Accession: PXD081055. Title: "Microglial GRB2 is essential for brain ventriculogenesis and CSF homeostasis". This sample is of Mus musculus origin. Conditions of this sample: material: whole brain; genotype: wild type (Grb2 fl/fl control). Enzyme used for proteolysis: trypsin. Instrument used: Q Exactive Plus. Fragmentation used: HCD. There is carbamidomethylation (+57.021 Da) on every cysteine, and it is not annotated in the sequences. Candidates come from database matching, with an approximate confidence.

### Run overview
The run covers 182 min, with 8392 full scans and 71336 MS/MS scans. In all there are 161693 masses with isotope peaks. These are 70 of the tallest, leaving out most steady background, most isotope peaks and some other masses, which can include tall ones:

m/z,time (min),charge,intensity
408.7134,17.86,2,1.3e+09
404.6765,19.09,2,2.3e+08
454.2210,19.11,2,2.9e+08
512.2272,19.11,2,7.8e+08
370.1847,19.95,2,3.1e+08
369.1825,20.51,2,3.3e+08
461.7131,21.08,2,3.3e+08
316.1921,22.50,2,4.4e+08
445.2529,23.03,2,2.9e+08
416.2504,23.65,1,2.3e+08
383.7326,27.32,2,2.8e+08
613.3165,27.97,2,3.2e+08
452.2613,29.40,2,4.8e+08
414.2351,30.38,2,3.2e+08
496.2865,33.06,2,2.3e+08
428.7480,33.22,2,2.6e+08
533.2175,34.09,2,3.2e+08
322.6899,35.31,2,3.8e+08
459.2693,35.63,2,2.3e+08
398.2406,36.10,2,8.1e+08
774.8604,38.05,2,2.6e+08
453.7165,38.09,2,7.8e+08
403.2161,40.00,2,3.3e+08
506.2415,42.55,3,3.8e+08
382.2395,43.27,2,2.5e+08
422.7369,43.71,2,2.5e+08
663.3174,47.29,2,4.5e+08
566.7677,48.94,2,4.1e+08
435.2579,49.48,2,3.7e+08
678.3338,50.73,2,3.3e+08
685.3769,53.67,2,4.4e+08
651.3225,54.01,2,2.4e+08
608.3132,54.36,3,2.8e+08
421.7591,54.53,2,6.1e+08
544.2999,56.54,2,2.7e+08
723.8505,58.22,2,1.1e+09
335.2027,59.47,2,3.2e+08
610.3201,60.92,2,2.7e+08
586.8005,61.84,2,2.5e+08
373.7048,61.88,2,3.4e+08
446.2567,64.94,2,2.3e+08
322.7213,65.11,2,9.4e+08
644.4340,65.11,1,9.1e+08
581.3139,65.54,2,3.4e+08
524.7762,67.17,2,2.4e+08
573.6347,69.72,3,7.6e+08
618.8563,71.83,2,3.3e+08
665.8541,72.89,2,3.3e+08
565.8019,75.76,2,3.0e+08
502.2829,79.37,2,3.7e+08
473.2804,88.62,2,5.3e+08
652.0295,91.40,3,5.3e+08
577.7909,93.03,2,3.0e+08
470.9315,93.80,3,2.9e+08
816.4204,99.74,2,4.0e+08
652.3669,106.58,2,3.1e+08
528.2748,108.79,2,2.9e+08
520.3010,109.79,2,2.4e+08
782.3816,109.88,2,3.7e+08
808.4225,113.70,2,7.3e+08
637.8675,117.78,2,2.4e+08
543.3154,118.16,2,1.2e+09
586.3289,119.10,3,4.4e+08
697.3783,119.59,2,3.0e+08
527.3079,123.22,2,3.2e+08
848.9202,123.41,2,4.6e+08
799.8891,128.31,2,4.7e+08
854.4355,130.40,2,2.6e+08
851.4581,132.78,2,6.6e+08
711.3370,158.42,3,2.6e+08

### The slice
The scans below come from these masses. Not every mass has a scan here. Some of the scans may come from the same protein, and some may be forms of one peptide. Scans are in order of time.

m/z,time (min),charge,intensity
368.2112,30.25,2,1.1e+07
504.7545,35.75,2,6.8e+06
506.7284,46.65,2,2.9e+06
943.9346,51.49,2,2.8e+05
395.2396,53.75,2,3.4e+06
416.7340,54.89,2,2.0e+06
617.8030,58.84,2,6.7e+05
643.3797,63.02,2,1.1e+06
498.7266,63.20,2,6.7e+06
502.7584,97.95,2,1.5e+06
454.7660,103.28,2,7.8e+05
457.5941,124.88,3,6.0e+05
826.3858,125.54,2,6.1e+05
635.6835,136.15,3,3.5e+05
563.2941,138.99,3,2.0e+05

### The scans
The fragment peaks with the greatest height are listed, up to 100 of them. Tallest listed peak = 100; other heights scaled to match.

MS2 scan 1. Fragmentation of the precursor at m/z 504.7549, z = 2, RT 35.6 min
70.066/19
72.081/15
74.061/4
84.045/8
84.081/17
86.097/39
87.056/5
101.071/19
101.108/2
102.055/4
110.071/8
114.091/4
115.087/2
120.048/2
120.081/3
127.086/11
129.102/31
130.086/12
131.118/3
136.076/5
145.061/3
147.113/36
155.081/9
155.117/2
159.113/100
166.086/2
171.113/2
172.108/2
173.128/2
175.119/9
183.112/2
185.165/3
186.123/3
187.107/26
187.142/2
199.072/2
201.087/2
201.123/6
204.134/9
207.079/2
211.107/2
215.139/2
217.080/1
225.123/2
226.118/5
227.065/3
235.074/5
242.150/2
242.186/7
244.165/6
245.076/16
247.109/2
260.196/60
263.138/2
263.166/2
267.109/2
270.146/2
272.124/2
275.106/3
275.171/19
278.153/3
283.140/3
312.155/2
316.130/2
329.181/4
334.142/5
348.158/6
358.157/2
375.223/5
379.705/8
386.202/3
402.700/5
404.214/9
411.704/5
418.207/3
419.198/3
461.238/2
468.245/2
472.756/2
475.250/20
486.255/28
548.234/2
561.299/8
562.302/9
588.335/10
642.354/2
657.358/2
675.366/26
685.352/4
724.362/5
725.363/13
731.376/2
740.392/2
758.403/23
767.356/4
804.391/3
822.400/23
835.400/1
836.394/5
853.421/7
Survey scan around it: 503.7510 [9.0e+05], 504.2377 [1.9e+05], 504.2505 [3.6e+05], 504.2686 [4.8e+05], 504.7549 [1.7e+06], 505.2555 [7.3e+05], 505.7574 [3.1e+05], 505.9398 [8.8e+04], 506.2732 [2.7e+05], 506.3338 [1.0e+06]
Fragment assignments: 72.08 [imm(V)]; 84.05 [imm(E-H2O)]; 84.08 [imm(K-NH3)]; 86.10 [imm(L/I)]; 101.11 [imm(K)]; 102.06 [imm(E)]; 129.10 [y1-H2O]; 130.09 [y1-NH3]; 147.11 [y1]; 159.11 [a2]; 173.13 [int SL-CO]; 183.11 [int SL-H2O]; 186.12 [y2-H2O]; 187.11 [b2]; 201.09 [int AE]; 201.12 [int SL]; 204.13 [y2]; 207.08 [int M(+15.99)S-CO]; 235.07 [int M(+15.99)S]; 247.11 [int VM(+15.99)]; 270.15 [b3-CH4SO]; 272.12 [int AEA]; 275.17 [y3]; 316.13 [b3-H2O]; 329.18 [y7-H2O++]; 334.14 [b3]; 348.16 [int M(+15.99)SL]; 379.71 [y8-CH4SO++]; 386.20 [y4-H2O]; 402.70 [y8-H2O++]; 404.21 [y4]; 411.70 [y8++]; 419.20 [int M(+15.99)SLA]; 461.24 [y9++]; 472.76 [precursor-CH4SO++]; 475.25 [y5]; 588.34 [y6]; 657.36 [y7-H2O]; 675.37 [y7]; 758.40 [y8-CH4SO]; 804.39 [y8-H2O]; 822.40 [y8]
Putative peptide: SVM(+15.99)SLAEAGK
Reliability: 0.99
Protein: Calretinin (Calb2, Q08331)

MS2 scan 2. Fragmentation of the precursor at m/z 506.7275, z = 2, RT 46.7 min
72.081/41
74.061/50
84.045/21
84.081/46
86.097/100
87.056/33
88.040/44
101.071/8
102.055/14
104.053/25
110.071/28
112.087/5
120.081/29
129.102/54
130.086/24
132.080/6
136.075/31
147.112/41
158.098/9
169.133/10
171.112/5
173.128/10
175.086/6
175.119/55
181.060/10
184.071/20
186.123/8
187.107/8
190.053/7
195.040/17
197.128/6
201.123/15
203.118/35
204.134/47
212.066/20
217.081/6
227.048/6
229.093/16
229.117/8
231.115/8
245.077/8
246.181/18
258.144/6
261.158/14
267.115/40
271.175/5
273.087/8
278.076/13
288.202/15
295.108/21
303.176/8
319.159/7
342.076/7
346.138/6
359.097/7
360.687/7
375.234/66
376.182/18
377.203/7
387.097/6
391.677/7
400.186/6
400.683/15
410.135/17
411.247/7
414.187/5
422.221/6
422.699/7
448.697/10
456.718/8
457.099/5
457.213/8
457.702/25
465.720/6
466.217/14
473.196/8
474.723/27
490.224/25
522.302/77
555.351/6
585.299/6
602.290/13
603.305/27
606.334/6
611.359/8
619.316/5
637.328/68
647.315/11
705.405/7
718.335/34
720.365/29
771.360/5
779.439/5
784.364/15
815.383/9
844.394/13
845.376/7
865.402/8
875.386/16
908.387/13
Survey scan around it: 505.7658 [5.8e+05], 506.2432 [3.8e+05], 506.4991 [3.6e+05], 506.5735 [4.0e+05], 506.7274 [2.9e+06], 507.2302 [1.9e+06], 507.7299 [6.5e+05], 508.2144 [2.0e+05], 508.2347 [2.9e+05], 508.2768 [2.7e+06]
Fragment assignments: 84.08 [imm(K-NH3)]; 86.10 [imm(L/I)]; 87.06 [imm(N)]; 88.04 [imm(D)]; 104.05 [imm(M)]; 120.08 [imm(F)]; 129.10 [y1-H2O]; 130.09 [y1-NH3]; 147.11 [y1]; 186.12 [y2-H2O]; 187.11 [y2-NH3]; 204.13 [y2]; 267.12 [a2]; 295.11 [b2]; 319.16 [y3]; 346.14 [b3-CH4SO]; 376.18 [y4]; 410.14 [b3]; 473.20 [y5-NH3]; 474.72 [precursor-CH4SO++]; 490.22 [y5]; 585.30 [y6-H2O]; 603.31 [y6]; 718.34 [y7]; 865.40 [y8]
Putative peptide: M(+15.99)FDLNGDGK
Reliability: 0.90
Protein: Calretinin (Calb2, Q08331)

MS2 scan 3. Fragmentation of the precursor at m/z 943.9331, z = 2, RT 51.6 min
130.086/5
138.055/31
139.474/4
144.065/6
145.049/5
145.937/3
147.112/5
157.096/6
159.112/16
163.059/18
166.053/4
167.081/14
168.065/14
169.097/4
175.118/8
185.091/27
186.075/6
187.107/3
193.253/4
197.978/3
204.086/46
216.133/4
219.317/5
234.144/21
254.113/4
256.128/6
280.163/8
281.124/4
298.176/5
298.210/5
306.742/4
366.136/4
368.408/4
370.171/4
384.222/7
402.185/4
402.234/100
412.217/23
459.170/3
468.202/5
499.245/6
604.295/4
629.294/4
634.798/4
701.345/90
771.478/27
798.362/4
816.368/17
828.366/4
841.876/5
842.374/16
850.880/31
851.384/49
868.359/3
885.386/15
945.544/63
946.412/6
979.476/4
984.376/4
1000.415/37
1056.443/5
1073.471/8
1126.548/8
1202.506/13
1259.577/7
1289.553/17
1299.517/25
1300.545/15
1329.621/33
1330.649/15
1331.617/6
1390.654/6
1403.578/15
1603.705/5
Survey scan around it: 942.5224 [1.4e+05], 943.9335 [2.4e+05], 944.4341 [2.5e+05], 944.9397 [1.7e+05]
Fragment assignments: 130.09 [y1-NH3]; 147.11 [y1]; 159.11 [a2]; 169.10 [b2-H2O]; 187.11 [b2]; 216.13 [y2-H2O]; 234.14 [y2]; 256.13 [int PAS]; 280.16 [int PSL-H2O]; 298.18 [int PSL]; 384.22 [y4-H2O]; 402.23 [y4]; 412.22 [int PSLN]; 499.25 [y5-H2O]; 604.30 [y6]; 701.35 [y7]; 798.36 [y8-H2O]; 816.37 [y8]; 841.88 [y16-H2O++]; 842.37 [y16-NH3++]; 850.88 [y16++]; 851.38 [y16++ isotope]; 1056.44 [y10-NH3]; 1073.47 [y10]; 1202.51 [y11]; 1289.55 [y12]; 1403.58 [y13]; 1603.71 [y15]
Putative peptide: SVPSLNSEQEDPSDPASK
Reliability: 0.99
Protein: HECT domain E3 ubiquitin protein ligase 4 (Hectd4, E9Q2E4)

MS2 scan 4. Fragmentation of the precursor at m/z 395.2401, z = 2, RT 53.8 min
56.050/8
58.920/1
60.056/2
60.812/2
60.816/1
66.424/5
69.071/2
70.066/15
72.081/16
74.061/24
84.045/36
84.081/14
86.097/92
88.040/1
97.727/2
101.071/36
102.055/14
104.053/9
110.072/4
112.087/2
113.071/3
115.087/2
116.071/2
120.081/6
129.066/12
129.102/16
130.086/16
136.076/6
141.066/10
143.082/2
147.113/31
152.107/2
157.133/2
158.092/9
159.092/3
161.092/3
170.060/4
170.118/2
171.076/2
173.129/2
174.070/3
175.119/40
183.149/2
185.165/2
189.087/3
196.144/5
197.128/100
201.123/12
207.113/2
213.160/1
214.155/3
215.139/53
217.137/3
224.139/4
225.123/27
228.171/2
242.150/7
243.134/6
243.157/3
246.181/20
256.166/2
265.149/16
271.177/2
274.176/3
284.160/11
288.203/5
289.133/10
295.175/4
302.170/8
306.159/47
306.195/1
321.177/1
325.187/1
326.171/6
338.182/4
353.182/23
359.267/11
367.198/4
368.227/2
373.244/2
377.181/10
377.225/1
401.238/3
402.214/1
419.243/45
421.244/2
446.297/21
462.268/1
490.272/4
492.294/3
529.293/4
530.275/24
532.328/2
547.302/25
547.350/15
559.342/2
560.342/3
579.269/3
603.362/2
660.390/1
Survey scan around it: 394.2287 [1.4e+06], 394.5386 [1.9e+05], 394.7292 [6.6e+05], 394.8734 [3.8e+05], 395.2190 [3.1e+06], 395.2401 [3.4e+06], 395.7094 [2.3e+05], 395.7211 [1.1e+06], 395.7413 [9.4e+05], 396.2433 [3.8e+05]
Fragment assignments: 72.08 [imm(V)]; 74.06 [imm(T)]; 84.05 [imm(E-H2O)]; 84.08 [imm(K-NH3)]; 86.10 [imm(L/I)]; 102.06 [a1]; 129.10 [y1-H2O]; 130.09 [y1-NH3]; 147.11 [y1]; 215.14 [a2]; 225.12 [b2-H2O]; 228.17 [y2-H2O]; 243.13 [b2]; 246.18 [y2]; 274.18 [y5++]; 284.16 [int LTS-H2O]; 302.17 [int LTS]; 326.17 [b3-H2O]; 359.27 [y3]; 401.24 [int TSLV]; 446.30 [y4]; 547.35 [y5]
Putative peptide: ELTSLVK
Reliability: 0.75
Competing matches: other (prob. 0.25)

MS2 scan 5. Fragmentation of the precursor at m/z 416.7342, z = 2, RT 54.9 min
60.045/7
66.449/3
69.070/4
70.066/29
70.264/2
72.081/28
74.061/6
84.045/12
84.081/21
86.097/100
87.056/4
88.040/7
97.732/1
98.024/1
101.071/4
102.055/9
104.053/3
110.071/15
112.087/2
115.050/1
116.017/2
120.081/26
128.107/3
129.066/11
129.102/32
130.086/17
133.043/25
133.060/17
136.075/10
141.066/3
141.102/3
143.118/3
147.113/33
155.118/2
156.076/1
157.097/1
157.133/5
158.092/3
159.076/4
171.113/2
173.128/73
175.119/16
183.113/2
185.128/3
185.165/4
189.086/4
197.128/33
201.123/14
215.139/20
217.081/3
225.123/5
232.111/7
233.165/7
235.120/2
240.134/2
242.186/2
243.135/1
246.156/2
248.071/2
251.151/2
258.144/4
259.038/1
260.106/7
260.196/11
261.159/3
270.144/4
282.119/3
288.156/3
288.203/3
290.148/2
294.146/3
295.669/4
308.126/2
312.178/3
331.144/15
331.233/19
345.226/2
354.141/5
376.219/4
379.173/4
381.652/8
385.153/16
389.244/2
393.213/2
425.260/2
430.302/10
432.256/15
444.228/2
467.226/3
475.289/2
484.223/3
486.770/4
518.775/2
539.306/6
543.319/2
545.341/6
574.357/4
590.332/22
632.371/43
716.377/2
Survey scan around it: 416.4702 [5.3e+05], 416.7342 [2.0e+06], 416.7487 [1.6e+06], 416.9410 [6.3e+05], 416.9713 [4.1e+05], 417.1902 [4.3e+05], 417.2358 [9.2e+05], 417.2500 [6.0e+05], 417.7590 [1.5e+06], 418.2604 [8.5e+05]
Fragment assignments: 72.08 [imm(V)]; 84.05 [imm(E-H2O)]; 84.08 [imm(K-NH3)]; 86.10 [imm(L/I)]; 102.06 [a1]; 129.10 [y1-H2O]; 130.09 [y1-NH3]; 133.04 [imm(C(cam))]; 147.11 [y1]; 215.14 [a2]; 225.12 [b2-H2O]; 242.19 [y2-H2O]; 243.14 [b2]; 260.20 [y2]; 295.67 [y5++]; 331.14 [int CVA]; 331.23 [y3]; 385.15 [b3-H2O]; 430.30 [y4]; 444.23 [int ICVA]; 484.22 [b4-H2O]; 590.33 [y5]
Putative peptide: EICVAIK
Reliability: 0.98
Protein: Ephrin type-A receptor 4 (Epha4, Q03137)

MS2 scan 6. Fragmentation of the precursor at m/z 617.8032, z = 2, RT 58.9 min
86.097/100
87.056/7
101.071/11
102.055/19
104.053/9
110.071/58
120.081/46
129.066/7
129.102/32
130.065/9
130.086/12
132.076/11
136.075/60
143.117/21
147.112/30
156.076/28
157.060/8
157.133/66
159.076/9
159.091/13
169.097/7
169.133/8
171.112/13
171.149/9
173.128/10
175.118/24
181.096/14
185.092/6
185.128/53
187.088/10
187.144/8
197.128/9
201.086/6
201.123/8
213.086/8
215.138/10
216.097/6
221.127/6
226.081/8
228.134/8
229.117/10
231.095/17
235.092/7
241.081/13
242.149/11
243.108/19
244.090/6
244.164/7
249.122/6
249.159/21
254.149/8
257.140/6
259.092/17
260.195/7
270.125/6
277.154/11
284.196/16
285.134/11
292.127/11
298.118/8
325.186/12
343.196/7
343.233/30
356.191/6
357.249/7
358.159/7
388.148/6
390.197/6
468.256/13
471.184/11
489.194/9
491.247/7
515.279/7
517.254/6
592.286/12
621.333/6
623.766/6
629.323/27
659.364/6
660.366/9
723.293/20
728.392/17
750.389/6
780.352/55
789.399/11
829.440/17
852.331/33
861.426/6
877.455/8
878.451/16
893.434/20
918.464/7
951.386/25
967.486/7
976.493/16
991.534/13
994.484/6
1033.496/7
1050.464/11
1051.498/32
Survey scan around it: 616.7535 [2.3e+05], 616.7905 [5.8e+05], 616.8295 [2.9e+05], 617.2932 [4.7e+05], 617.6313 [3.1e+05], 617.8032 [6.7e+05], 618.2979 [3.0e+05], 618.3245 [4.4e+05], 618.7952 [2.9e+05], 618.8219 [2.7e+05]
Fragment assignments: 87.06 [imm(N)]; 102.06 [a1]; 120.08 [imm(F)]; 129.10 [y1-H2O]; 130.09 [y1-NH3]; 147.11 [y1]; 231.10 [a2]; 241.08 [b2-H2O]; 259.09 [b2]; 343.23 [y3]; 388.15 [b3-H2O]; 489.19 [b4-H2O]; 515.28 [y5]; 629.32 [y6]; 728.39 [y7]; 829.44 [y8]
Putative peptide: EEFTVNGDPVK
Reliability: 0.90
Competing matches: LAVVEMQCER (prob. 0.05)
Probably co-isolated: ALGTLGMTTNEK, charge 2, m/z 618.32; its peaks: 185.13 [b2]; 242.15 [b3]; 343.20 [b4]; 390.20 [y3]; 491.25 [y4]; 780.35 [y7]; 893.43 [y8]; 994.48 [y9]

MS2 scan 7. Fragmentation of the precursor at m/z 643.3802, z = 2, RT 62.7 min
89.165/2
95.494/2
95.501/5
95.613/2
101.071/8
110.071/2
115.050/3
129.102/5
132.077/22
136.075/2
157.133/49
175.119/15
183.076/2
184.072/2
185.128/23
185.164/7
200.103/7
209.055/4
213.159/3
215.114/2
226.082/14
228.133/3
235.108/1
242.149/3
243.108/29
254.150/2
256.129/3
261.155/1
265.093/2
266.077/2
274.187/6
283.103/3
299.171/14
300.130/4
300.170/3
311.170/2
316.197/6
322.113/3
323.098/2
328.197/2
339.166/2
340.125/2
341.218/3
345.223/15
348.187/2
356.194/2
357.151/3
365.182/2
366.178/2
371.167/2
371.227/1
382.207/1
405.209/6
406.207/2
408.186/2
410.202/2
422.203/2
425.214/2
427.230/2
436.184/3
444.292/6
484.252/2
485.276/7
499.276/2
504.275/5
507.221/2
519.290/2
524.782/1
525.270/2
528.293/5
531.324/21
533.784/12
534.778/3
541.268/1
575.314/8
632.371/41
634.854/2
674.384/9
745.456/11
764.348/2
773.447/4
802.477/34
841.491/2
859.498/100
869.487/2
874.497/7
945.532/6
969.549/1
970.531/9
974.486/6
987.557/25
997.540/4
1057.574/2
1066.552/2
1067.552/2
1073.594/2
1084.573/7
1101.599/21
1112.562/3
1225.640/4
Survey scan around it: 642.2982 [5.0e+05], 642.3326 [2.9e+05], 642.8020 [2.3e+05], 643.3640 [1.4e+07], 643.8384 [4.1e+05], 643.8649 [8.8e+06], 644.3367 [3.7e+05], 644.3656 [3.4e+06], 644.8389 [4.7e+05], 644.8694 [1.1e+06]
Fragment assignments: 101.07 [imm(Q)]; 129.10 [y1-H2O]; 185.16 [a2]; 213.16 [b2]; 261.16 [y3]; 341.22 [b3]; 348.19 [y4]; 405.21 [y5]; 504.28 [y6]; 528.29 [y12-H2O++]; 575.31 [y7]; 674.38 [y8]; 773.45 [y9]; 874.50 [y10]; 945.53 [y11]; 1073.59 [y12]
Putative peptide: VLQATVVAVGSGGK
Reliability: 0.90
Protein: 10 kDa heat shock protein, mitochondrial (Hspe1, Q64433)

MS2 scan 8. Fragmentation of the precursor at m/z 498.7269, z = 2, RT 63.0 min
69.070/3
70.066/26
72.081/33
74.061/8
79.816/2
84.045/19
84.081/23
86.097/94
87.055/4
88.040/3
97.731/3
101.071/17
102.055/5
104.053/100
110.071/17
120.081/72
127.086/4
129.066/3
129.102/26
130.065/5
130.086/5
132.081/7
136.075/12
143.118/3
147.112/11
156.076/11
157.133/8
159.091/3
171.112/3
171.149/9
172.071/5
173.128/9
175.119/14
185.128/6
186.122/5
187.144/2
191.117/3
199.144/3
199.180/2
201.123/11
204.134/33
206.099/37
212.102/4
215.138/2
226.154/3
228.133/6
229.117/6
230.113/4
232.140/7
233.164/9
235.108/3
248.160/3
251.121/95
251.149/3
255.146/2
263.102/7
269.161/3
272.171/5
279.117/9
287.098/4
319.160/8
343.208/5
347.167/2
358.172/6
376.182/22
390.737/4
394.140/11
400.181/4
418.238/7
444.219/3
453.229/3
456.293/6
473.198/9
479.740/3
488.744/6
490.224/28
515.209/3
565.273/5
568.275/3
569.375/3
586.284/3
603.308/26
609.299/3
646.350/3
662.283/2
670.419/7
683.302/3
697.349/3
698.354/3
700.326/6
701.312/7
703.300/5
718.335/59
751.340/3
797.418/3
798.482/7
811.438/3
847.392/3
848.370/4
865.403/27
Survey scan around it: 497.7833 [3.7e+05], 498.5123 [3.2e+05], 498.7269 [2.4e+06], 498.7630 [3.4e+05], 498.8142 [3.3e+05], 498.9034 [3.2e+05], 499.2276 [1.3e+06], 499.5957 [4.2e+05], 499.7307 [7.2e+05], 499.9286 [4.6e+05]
Relative to scan 2, this peptide measures about 16.00 Da lighter. Recurring here: scan 2's y1, y2, y3, y4, y5, y6, y7 and y8. Moved by the same mass: scan 2's b3 to 394.14.
Fragment assignments: 84.08 [imm(K-NH3)]; 86.10 [imm(L/I)]; 87.06 [imm(N)]; 88.04 [imm(D)]; 104.05 [imm(M)]; 120.08 [imm(F)]; 129.10 [y1-H2O]; 130.09 [y1-NH3]; 147.11 [y1]; 172.07 [int NG]; 186.12 [y2-H2O]; 201.12 [int DL-CO]; 204.13 [y2]; 228.13 [int LN]; 229.12 [int DL]; 235.11 [int FD-CO]; 251.12 [a2]; 263.10 [int FD]; 279.12 [b2]; 287.10 [int NGD]; 319.16 [y3]; 358.17 [y4-H2O]; 376.18 [y4]; 394.14 [b3]; 400.18 [int DLNG]; 473.20 [y5-NH3]; 490.22 [y5]; 586.28 [y6-NH3]; 603.31 [y6]; 700.33 [y7-H2O]; 701.31 [y7-NH3]; 718.34 [y7]; 847.39 [y8-H2O]; 848.37 [y8-NH3]; 865.40 [y8]
Putative peptide: MFDLNGDGK
Reliability: 0.99
Protein: Calretinin (Calb2, Q08331)

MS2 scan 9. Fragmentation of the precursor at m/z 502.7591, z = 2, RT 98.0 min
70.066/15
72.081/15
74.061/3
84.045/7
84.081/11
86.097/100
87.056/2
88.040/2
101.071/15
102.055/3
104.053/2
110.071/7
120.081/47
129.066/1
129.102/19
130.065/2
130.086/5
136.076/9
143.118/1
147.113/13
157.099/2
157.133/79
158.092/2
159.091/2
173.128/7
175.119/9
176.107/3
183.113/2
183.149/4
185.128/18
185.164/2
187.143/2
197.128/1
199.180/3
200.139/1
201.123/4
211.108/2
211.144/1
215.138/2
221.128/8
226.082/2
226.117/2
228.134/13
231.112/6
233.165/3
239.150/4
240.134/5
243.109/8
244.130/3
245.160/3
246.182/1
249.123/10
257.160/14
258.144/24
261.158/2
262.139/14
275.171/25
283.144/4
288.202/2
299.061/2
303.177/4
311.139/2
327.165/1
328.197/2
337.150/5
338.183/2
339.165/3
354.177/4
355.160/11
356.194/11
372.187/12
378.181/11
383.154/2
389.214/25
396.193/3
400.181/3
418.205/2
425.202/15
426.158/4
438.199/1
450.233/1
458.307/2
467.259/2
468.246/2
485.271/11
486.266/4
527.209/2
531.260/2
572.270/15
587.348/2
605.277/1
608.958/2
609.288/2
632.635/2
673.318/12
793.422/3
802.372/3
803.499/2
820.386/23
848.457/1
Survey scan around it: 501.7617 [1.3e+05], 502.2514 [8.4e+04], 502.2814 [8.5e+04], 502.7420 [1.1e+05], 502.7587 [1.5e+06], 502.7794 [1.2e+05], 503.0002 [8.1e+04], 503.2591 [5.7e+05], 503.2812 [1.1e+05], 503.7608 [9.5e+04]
Fragment assignments: 74.06 [imm(T)]; 84.08 [imm(K-NH3)]; 86.10 [imm(L/I)]; 88.04 [imm(D)]; 120.08 [imm(F)]; 129.10 [y1-H2O]; 130.09 [y1-NH3]; 136.08 [imm(Y)]; 147.11 [y1]; 157.13 [a2]; 185.13 [b2]; 221.13 [int FT-CO]; 231.11 [int FT-H2O]; 233.17 [int IF-CO]; 244.13 [y2-H2O]; 249.12 [int FT]; 261.16 [int IF]; 262.14 [y2]; 283.14 [int FY-CO]; 311.14 [int FY]; 378.18 [int FTF-H2O]; 396.19 [int FTF]; 425.20 [y3]; 527.21 [int TFYD]; 572.27 [y4]; 673.32 [y5]; 802.37 [y6-H2O]; 820.39 [y6]
Putative peptide: AIFTFYDK
Reliability: 0.99
Protein: Calretinin (Calb2, Q08331)

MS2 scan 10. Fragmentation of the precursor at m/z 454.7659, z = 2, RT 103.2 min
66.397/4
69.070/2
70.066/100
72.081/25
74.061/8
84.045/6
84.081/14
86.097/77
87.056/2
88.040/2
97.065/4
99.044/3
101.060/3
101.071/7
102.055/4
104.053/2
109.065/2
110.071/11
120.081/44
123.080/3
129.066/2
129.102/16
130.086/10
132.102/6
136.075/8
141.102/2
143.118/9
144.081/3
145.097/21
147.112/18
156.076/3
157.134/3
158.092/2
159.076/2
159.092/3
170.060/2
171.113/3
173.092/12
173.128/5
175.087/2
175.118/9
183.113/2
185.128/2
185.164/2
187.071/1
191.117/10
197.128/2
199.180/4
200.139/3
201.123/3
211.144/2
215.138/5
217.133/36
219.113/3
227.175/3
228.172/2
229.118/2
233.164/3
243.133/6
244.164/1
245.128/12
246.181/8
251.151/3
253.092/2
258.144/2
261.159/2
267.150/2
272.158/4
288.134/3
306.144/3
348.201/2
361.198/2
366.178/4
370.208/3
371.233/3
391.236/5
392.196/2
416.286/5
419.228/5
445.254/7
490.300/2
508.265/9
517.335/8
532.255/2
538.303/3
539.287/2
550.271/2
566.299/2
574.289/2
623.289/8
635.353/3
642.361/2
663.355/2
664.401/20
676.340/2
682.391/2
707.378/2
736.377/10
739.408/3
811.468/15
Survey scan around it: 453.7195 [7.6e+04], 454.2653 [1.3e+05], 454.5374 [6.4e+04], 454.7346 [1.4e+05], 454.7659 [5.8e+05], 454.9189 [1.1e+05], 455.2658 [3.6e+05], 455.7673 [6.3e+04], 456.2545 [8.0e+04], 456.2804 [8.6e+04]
Fragment assignments: 70.07 [imm(P)]; 72.08 [imm(V)]; 74.06 [imm(T)]; 84.08 [imm(K-NH3)]; 86.10 [imm(L/I)]; 120.08 [imm(F)]; 129.10 [y1-H2O]; 130.09 [y1-NH3]; 143.12 [int GL-CO]; 147.11 [y1]; 159.08 [int TG]; 171.11 [int GL]; 217.13 [a2]; 228.17 [y2-H2O]; 245.13 [b2]; 246.18 [y2]; 272.16 [int TGL]; 288.13 [int FTG-H2O]; 306.14 [int FTG]; 392.20 [b3]; 416.29 [y4]; 419.23 [int FTGL]; 517.34 [y5]; 532.26 [b5-H2O]; 550.27 [b5]; 635.35 [a6]; 663.36 [b6]; 664.40 [y6]; 811.47 [y7]
Putative peptide: PFFTGLVK
Reliability: 0.99
Protein: Nucleoside diphosphate kinase (Nme1nme2, E9PZF0)

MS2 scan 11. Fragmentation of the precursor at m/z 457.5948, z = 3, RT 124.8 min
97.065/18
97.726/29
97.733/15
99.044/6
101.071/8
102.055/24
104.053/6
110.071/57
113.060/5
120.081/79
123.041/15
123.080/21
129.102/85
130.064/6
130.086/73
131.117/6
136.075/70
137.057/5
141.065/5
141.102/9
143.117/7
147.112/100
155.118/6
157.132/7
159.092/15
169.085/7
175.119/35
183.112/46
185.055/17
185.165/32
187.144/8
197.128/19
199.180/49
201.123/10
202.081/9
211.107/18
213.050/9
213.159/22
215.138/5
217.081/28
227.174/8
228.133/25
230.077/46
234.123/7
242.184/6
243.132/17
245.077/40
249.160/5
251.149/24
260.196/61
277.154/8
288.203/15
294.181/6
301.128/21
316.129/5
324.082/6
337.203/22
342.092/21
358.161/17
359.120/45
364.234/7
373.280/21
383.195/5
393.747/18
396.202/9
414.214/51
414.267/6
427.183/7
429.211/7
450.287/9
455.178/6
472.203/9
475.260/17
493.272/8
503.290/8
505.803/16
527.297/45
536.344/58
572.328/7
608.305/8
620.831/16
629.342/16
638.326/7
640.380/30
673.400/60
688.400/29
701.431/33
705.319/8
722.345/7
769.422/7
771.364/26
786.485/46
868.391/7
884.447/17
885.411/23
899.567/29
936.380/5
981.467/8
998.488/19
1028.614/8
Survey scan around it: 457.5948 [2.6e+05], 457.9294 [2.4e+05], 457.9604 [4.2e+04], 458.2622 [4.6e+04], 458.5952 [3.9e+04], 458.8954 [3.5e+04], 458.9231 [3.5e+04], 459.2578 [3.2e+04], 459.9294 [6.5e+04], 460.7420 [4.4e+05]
Fragment assignments: 102.06 [imm(E)]; 110.07 [imm(H)]; 129.10 [y1-H2O]; 130.09 [y1-NH3]; 136.08 [imm(Y)]; 147.11 [y1]; 187.14 [y3++]; 211.11 [b2-NH3]; 228.13 [b2]; 242.18 [y2-H2O]; 260.20 [y2]; 337.20 [y5++]; 358.16 [int DEL]; 359.12 [int NDE]; 364.23 [int LLH]; 373.28 [y3]; 393.75 [y6++]; 414.21 [int LHY]; 450.29 [y7++]; 455.18 [b4-NH3]; 472.20 [b4]; 493.27 [int ELLH]; 505.80 [y8-H2O++]; 527.30 [int LLHY]; 536.34 [y4]; 572.33 [y9++]; 620.83 [y10-NH3++]; 629.34 [y10++]; 673.40 [y5]; 786.49 [y6]; 899.57 [y7]; 981.47 [b8-NH3]; 998.49 [b8]; 1028.61 [y8]
Putative peptide: LNDELLHYILK
Reliability: 0.99
Protein: HECT domain E3 ubiquitin protein ligase 4 (Hectd4, E9Q2E4)

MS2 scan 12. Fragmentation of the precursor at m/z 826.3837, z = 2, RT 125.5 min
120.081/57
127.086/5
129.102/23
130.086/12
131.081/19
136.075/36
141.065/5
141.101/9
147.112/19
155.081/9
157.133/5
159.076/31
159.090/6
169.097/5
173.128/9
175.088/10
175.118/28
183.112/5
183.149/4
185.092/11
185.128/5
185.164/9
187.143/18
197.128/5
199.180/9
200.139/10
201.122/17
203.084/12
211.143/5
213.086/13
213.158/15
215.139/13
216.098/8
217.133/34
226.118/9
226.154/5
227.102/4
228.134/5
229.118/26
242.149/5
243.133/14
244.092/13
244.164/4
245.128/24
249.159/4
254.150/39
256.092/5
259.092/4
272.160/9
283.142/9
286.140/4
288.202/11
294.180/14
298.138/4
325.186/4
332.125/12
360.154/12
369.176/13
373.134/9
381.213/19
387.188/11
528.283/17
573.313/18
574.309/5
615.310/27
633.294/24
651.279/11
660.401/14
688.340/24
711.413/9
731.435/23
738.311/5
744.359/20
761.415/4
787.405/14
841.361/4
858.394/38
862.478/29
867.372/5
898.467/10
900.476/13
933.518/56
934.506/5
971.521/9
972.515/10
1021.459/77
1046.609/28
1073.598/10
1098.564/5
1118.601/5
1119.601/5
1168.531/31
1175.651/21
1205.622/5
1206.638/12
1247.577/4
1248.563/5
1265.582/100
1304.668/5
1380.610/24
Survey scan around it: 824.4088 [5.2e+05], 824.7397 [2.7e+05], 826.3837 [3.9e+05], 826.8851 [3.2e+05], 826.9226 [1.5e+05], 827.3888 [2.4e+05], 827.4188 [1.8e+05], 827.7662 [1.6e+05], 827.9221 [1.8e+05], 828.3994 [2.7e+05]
Fragment assignments: 120.08 [imm(F)]; 129.10 [y1-H2O]; 130.09 [y1-NH3]; 131.08 [a2]; 136.08 [imm(Y)]; 141.07 [b2-H2O]; 147.11 [y1]; 159.08 [b2]; 185.09 [int DP-CO]; 187.14 [int TI-CO]; 197.13 [int TI-H2O]; 201.12 [int ID-CO]; 213.09 [int DP]; 215.14 [int TI]; 216.10 [int NE-CO]; 217.13 [int PF-CO]; 229.12 [int ID]; 244.09 [int NE]; 244.16 [a3]; 245.13 [int PF]; 254.15 [b3-H2O]; 272.16 [b3]; 294.18 [y2]; 360.15 [int DPF]; 369.18 [b4-H2O]; 381.21 [y3]; 387.19 [b4]; 528.28 [y4]; 615.31 [y5]; 633.29 [y10++]; 651.28 [int PFYNE]; 738.31 [int PFYNES]; 744.36 [y6]; 858.39 [y7]; 1021.46 [y8]; 1168.53 [y9]; 1247.58 [y10-H2O]; 1248.56 [y10-NH3]; 1265.58 [y10]; 1380.61 [y11]
Putative peptide: GTIDPFYNESFSFK
Reliability: 0.99
Protein: Synaptotagmin-17 (Syt17, Q920M7)
Probably co-isolated: FSNEEIAMATVTALR, charge 2, m/z 826.92; its peaks: 175.12 [y1]; 288.20 [y2]; 660.40 [y6]; 731.44 [y7]; 862.48 [y8]; 933.52 [y9]

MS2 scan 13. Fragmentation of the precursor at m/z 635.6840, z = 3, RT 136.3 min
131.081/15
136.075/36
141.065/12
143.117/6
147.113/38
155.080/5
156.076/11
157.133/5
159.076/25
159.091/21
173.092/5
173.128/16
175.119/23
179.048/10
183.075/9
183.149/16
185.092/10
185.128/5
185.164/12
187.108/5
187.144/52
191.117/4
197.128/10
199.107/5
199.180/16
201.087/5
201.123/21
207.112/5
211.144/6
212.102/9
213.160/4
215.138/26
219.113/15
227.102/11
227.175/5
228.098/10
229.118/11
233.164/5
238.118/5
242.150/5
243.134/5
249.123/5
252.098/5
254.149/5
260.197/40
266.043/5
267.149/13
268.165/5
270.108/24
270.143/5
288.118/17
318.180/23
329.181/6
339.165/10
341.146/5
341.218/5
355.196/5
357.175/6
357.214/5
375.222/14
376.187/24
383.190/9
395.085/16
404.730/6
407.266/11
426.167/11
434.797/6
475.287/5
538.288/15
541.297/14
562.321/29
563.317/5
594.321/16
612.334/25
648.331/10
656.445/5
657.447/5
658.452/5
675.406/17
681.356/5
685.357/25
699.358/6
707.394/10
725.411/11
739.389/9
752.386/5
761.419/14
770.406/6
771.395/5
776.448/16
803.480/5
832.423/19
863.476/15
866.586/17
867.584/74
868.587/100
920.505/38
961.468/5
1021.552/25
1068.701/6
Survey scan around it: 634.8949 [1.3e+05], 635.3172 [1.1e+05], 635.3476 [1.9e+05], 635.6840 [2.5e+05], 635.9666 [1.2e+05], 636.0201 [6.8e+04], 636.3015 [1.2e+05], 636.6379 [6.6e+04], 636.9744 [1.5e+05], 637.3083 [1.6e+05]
Fragment assignments: 131.08 [a2]; 141.07 [b2-H2O]; 147.11 [y1]; 159.08 [b2]; 238.12 [b3-H2O]; 260.20 [y2]; 329.18 [int NTL]; 357.18 [int PSAT]; 357.21 [int ATLA]; 475.29 [y4]; 541.30 [int PSATLA]; 562.32 [y5]; 675.41 [y6]; 681.36 [b8-H2O]; 699.36 [b8]; 752.39 [b9-H2O]; 770.41 [b9]; 776.45 [y7]; 863.48 [y8]; 920.51 [y9]; 1021.55 [y10]
Putative peptide: ASPSATLAALTGSTISNTLK at M+1
Reliability: 0.99
Protein: HECT domain E3 ubiquitin protein ligase 4 (Hectd4, E9Q2E4)

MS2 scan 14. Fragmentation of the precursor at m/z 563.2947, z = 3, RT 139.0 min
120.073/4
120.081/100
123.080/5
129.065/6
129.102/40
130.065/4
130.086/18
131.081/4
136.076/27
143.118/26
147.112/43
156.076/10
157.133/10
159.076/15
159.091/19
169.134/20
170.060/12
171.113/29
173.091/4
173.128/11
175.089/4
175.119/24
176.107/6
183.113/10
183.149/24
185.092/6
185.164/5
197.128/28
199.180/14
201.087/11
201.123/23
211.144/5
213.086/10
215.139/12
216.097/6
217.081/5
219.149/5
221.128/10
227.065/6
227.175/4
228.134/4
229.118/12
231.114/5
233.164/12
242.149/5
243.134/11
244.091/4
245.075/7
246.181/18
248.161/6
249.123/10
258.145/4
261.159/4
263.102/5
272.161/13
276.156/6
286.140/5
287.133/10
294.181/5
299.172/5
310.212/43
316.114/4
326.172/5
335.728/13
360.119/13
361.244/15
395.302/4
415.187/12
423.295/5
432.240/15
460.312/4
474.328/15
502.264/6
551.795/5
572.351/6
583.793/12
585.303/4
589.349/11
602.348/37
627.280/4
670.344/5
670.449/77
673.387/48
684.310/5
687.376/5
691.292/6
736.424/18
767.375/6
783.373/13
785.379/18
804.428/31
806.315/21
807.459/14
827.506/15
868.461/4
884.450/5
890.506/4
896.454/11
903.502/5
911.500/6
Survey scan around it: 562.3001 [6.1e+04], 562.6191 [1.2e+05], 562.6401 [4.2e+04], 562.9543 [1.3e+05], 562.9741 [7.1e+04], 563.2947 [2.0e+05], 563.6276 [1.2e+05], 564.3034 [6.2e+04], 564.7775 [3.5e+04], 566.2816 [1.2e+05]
Fragment assignments: 129.10 [y1-H2O]; 130.09 [y1-NH3]; 147.11 [y1]; 216.10 [b3]; 228.13 [int GLG]; 242.15 [int GLA]; 258.15 [y2-H2O]; 276.16 [y2]; 286.14 [int GVE]; 287.13 [b4]; 299.17 [int QGL]; 415.19 [b5]; 432.24 [y4]; 585.30 [b7]; 602.35 [y6]; 673.39 [y7]; 767.38 [b9-H2O]; 785.38 [b9]; 804.43 [y8]; 884.45 [b10]; 903.50 [y9]
Putative peptide: SGAAQGLAEVMAGLGVEK
Reliability: 0.99
Protein: Stalled ribosome sensor GCN1 (Gcn1, E9PVA8)
Probably co-isolated: VAEDEFDPIPVLITK, charge 3, m/z 562.64; its peaks: 171.11 [b2]; 248.16 [y2]; 361.24 [y3]; 474.33 [y4]; 670.45 [y6]; 691.29 [b6]; 806.32 [b7]

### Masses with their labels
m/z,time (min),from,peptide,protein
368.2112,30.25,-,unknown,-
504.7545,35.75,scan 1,SVM(+15.99)SLAEAGK,Calb2
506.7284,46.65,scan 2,M(+15.99)FDLNGDGK,Calb2
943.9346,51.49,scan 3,SVPSLNSEQEDPSDPASK,Hectd4
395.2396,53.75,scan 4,ELTSLVK (uncertain),-
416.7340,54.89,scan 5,EICVAIK,Epha4
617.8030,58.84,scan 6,EEFTVNGDPVK,-
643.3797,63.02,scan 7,VLQATVVAVGSGGK,Hspe1
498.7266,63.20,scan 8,MFDLNGDGK,Calb2
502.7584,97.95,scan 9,AIFTFYDK,Calb2
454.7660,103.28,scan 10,PFFTGLVK,Nme1nme2
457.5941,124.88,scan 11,LNDELLHYILK,Hectd4
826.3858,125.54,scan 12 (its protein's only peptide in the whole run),GTIDPFYNESFSFK,Syt17 (rests on one peptide)
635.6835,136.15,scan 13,ASPSATLAALTGSTISNTLK at M+1,Hectd4
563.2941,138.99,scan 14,SGAAQGLAEVMAGLGVEK,Gcn1

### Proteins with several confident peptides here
- Scans 1, 2, 8 and 9: 3 peptides of Calretinin (Calb2, Q08331). These scans cover residues 162-170, 202-209 and 246-255 of its 271 residues.
- Scans 3, 11 and 13: 3 peptides of HECT domain E3 ubiquitin protein ligase 4 (Hectd4, E9Q2E4). These scans cover residues 489-508, 837-847 and 1877-1894 of its 4418 residues.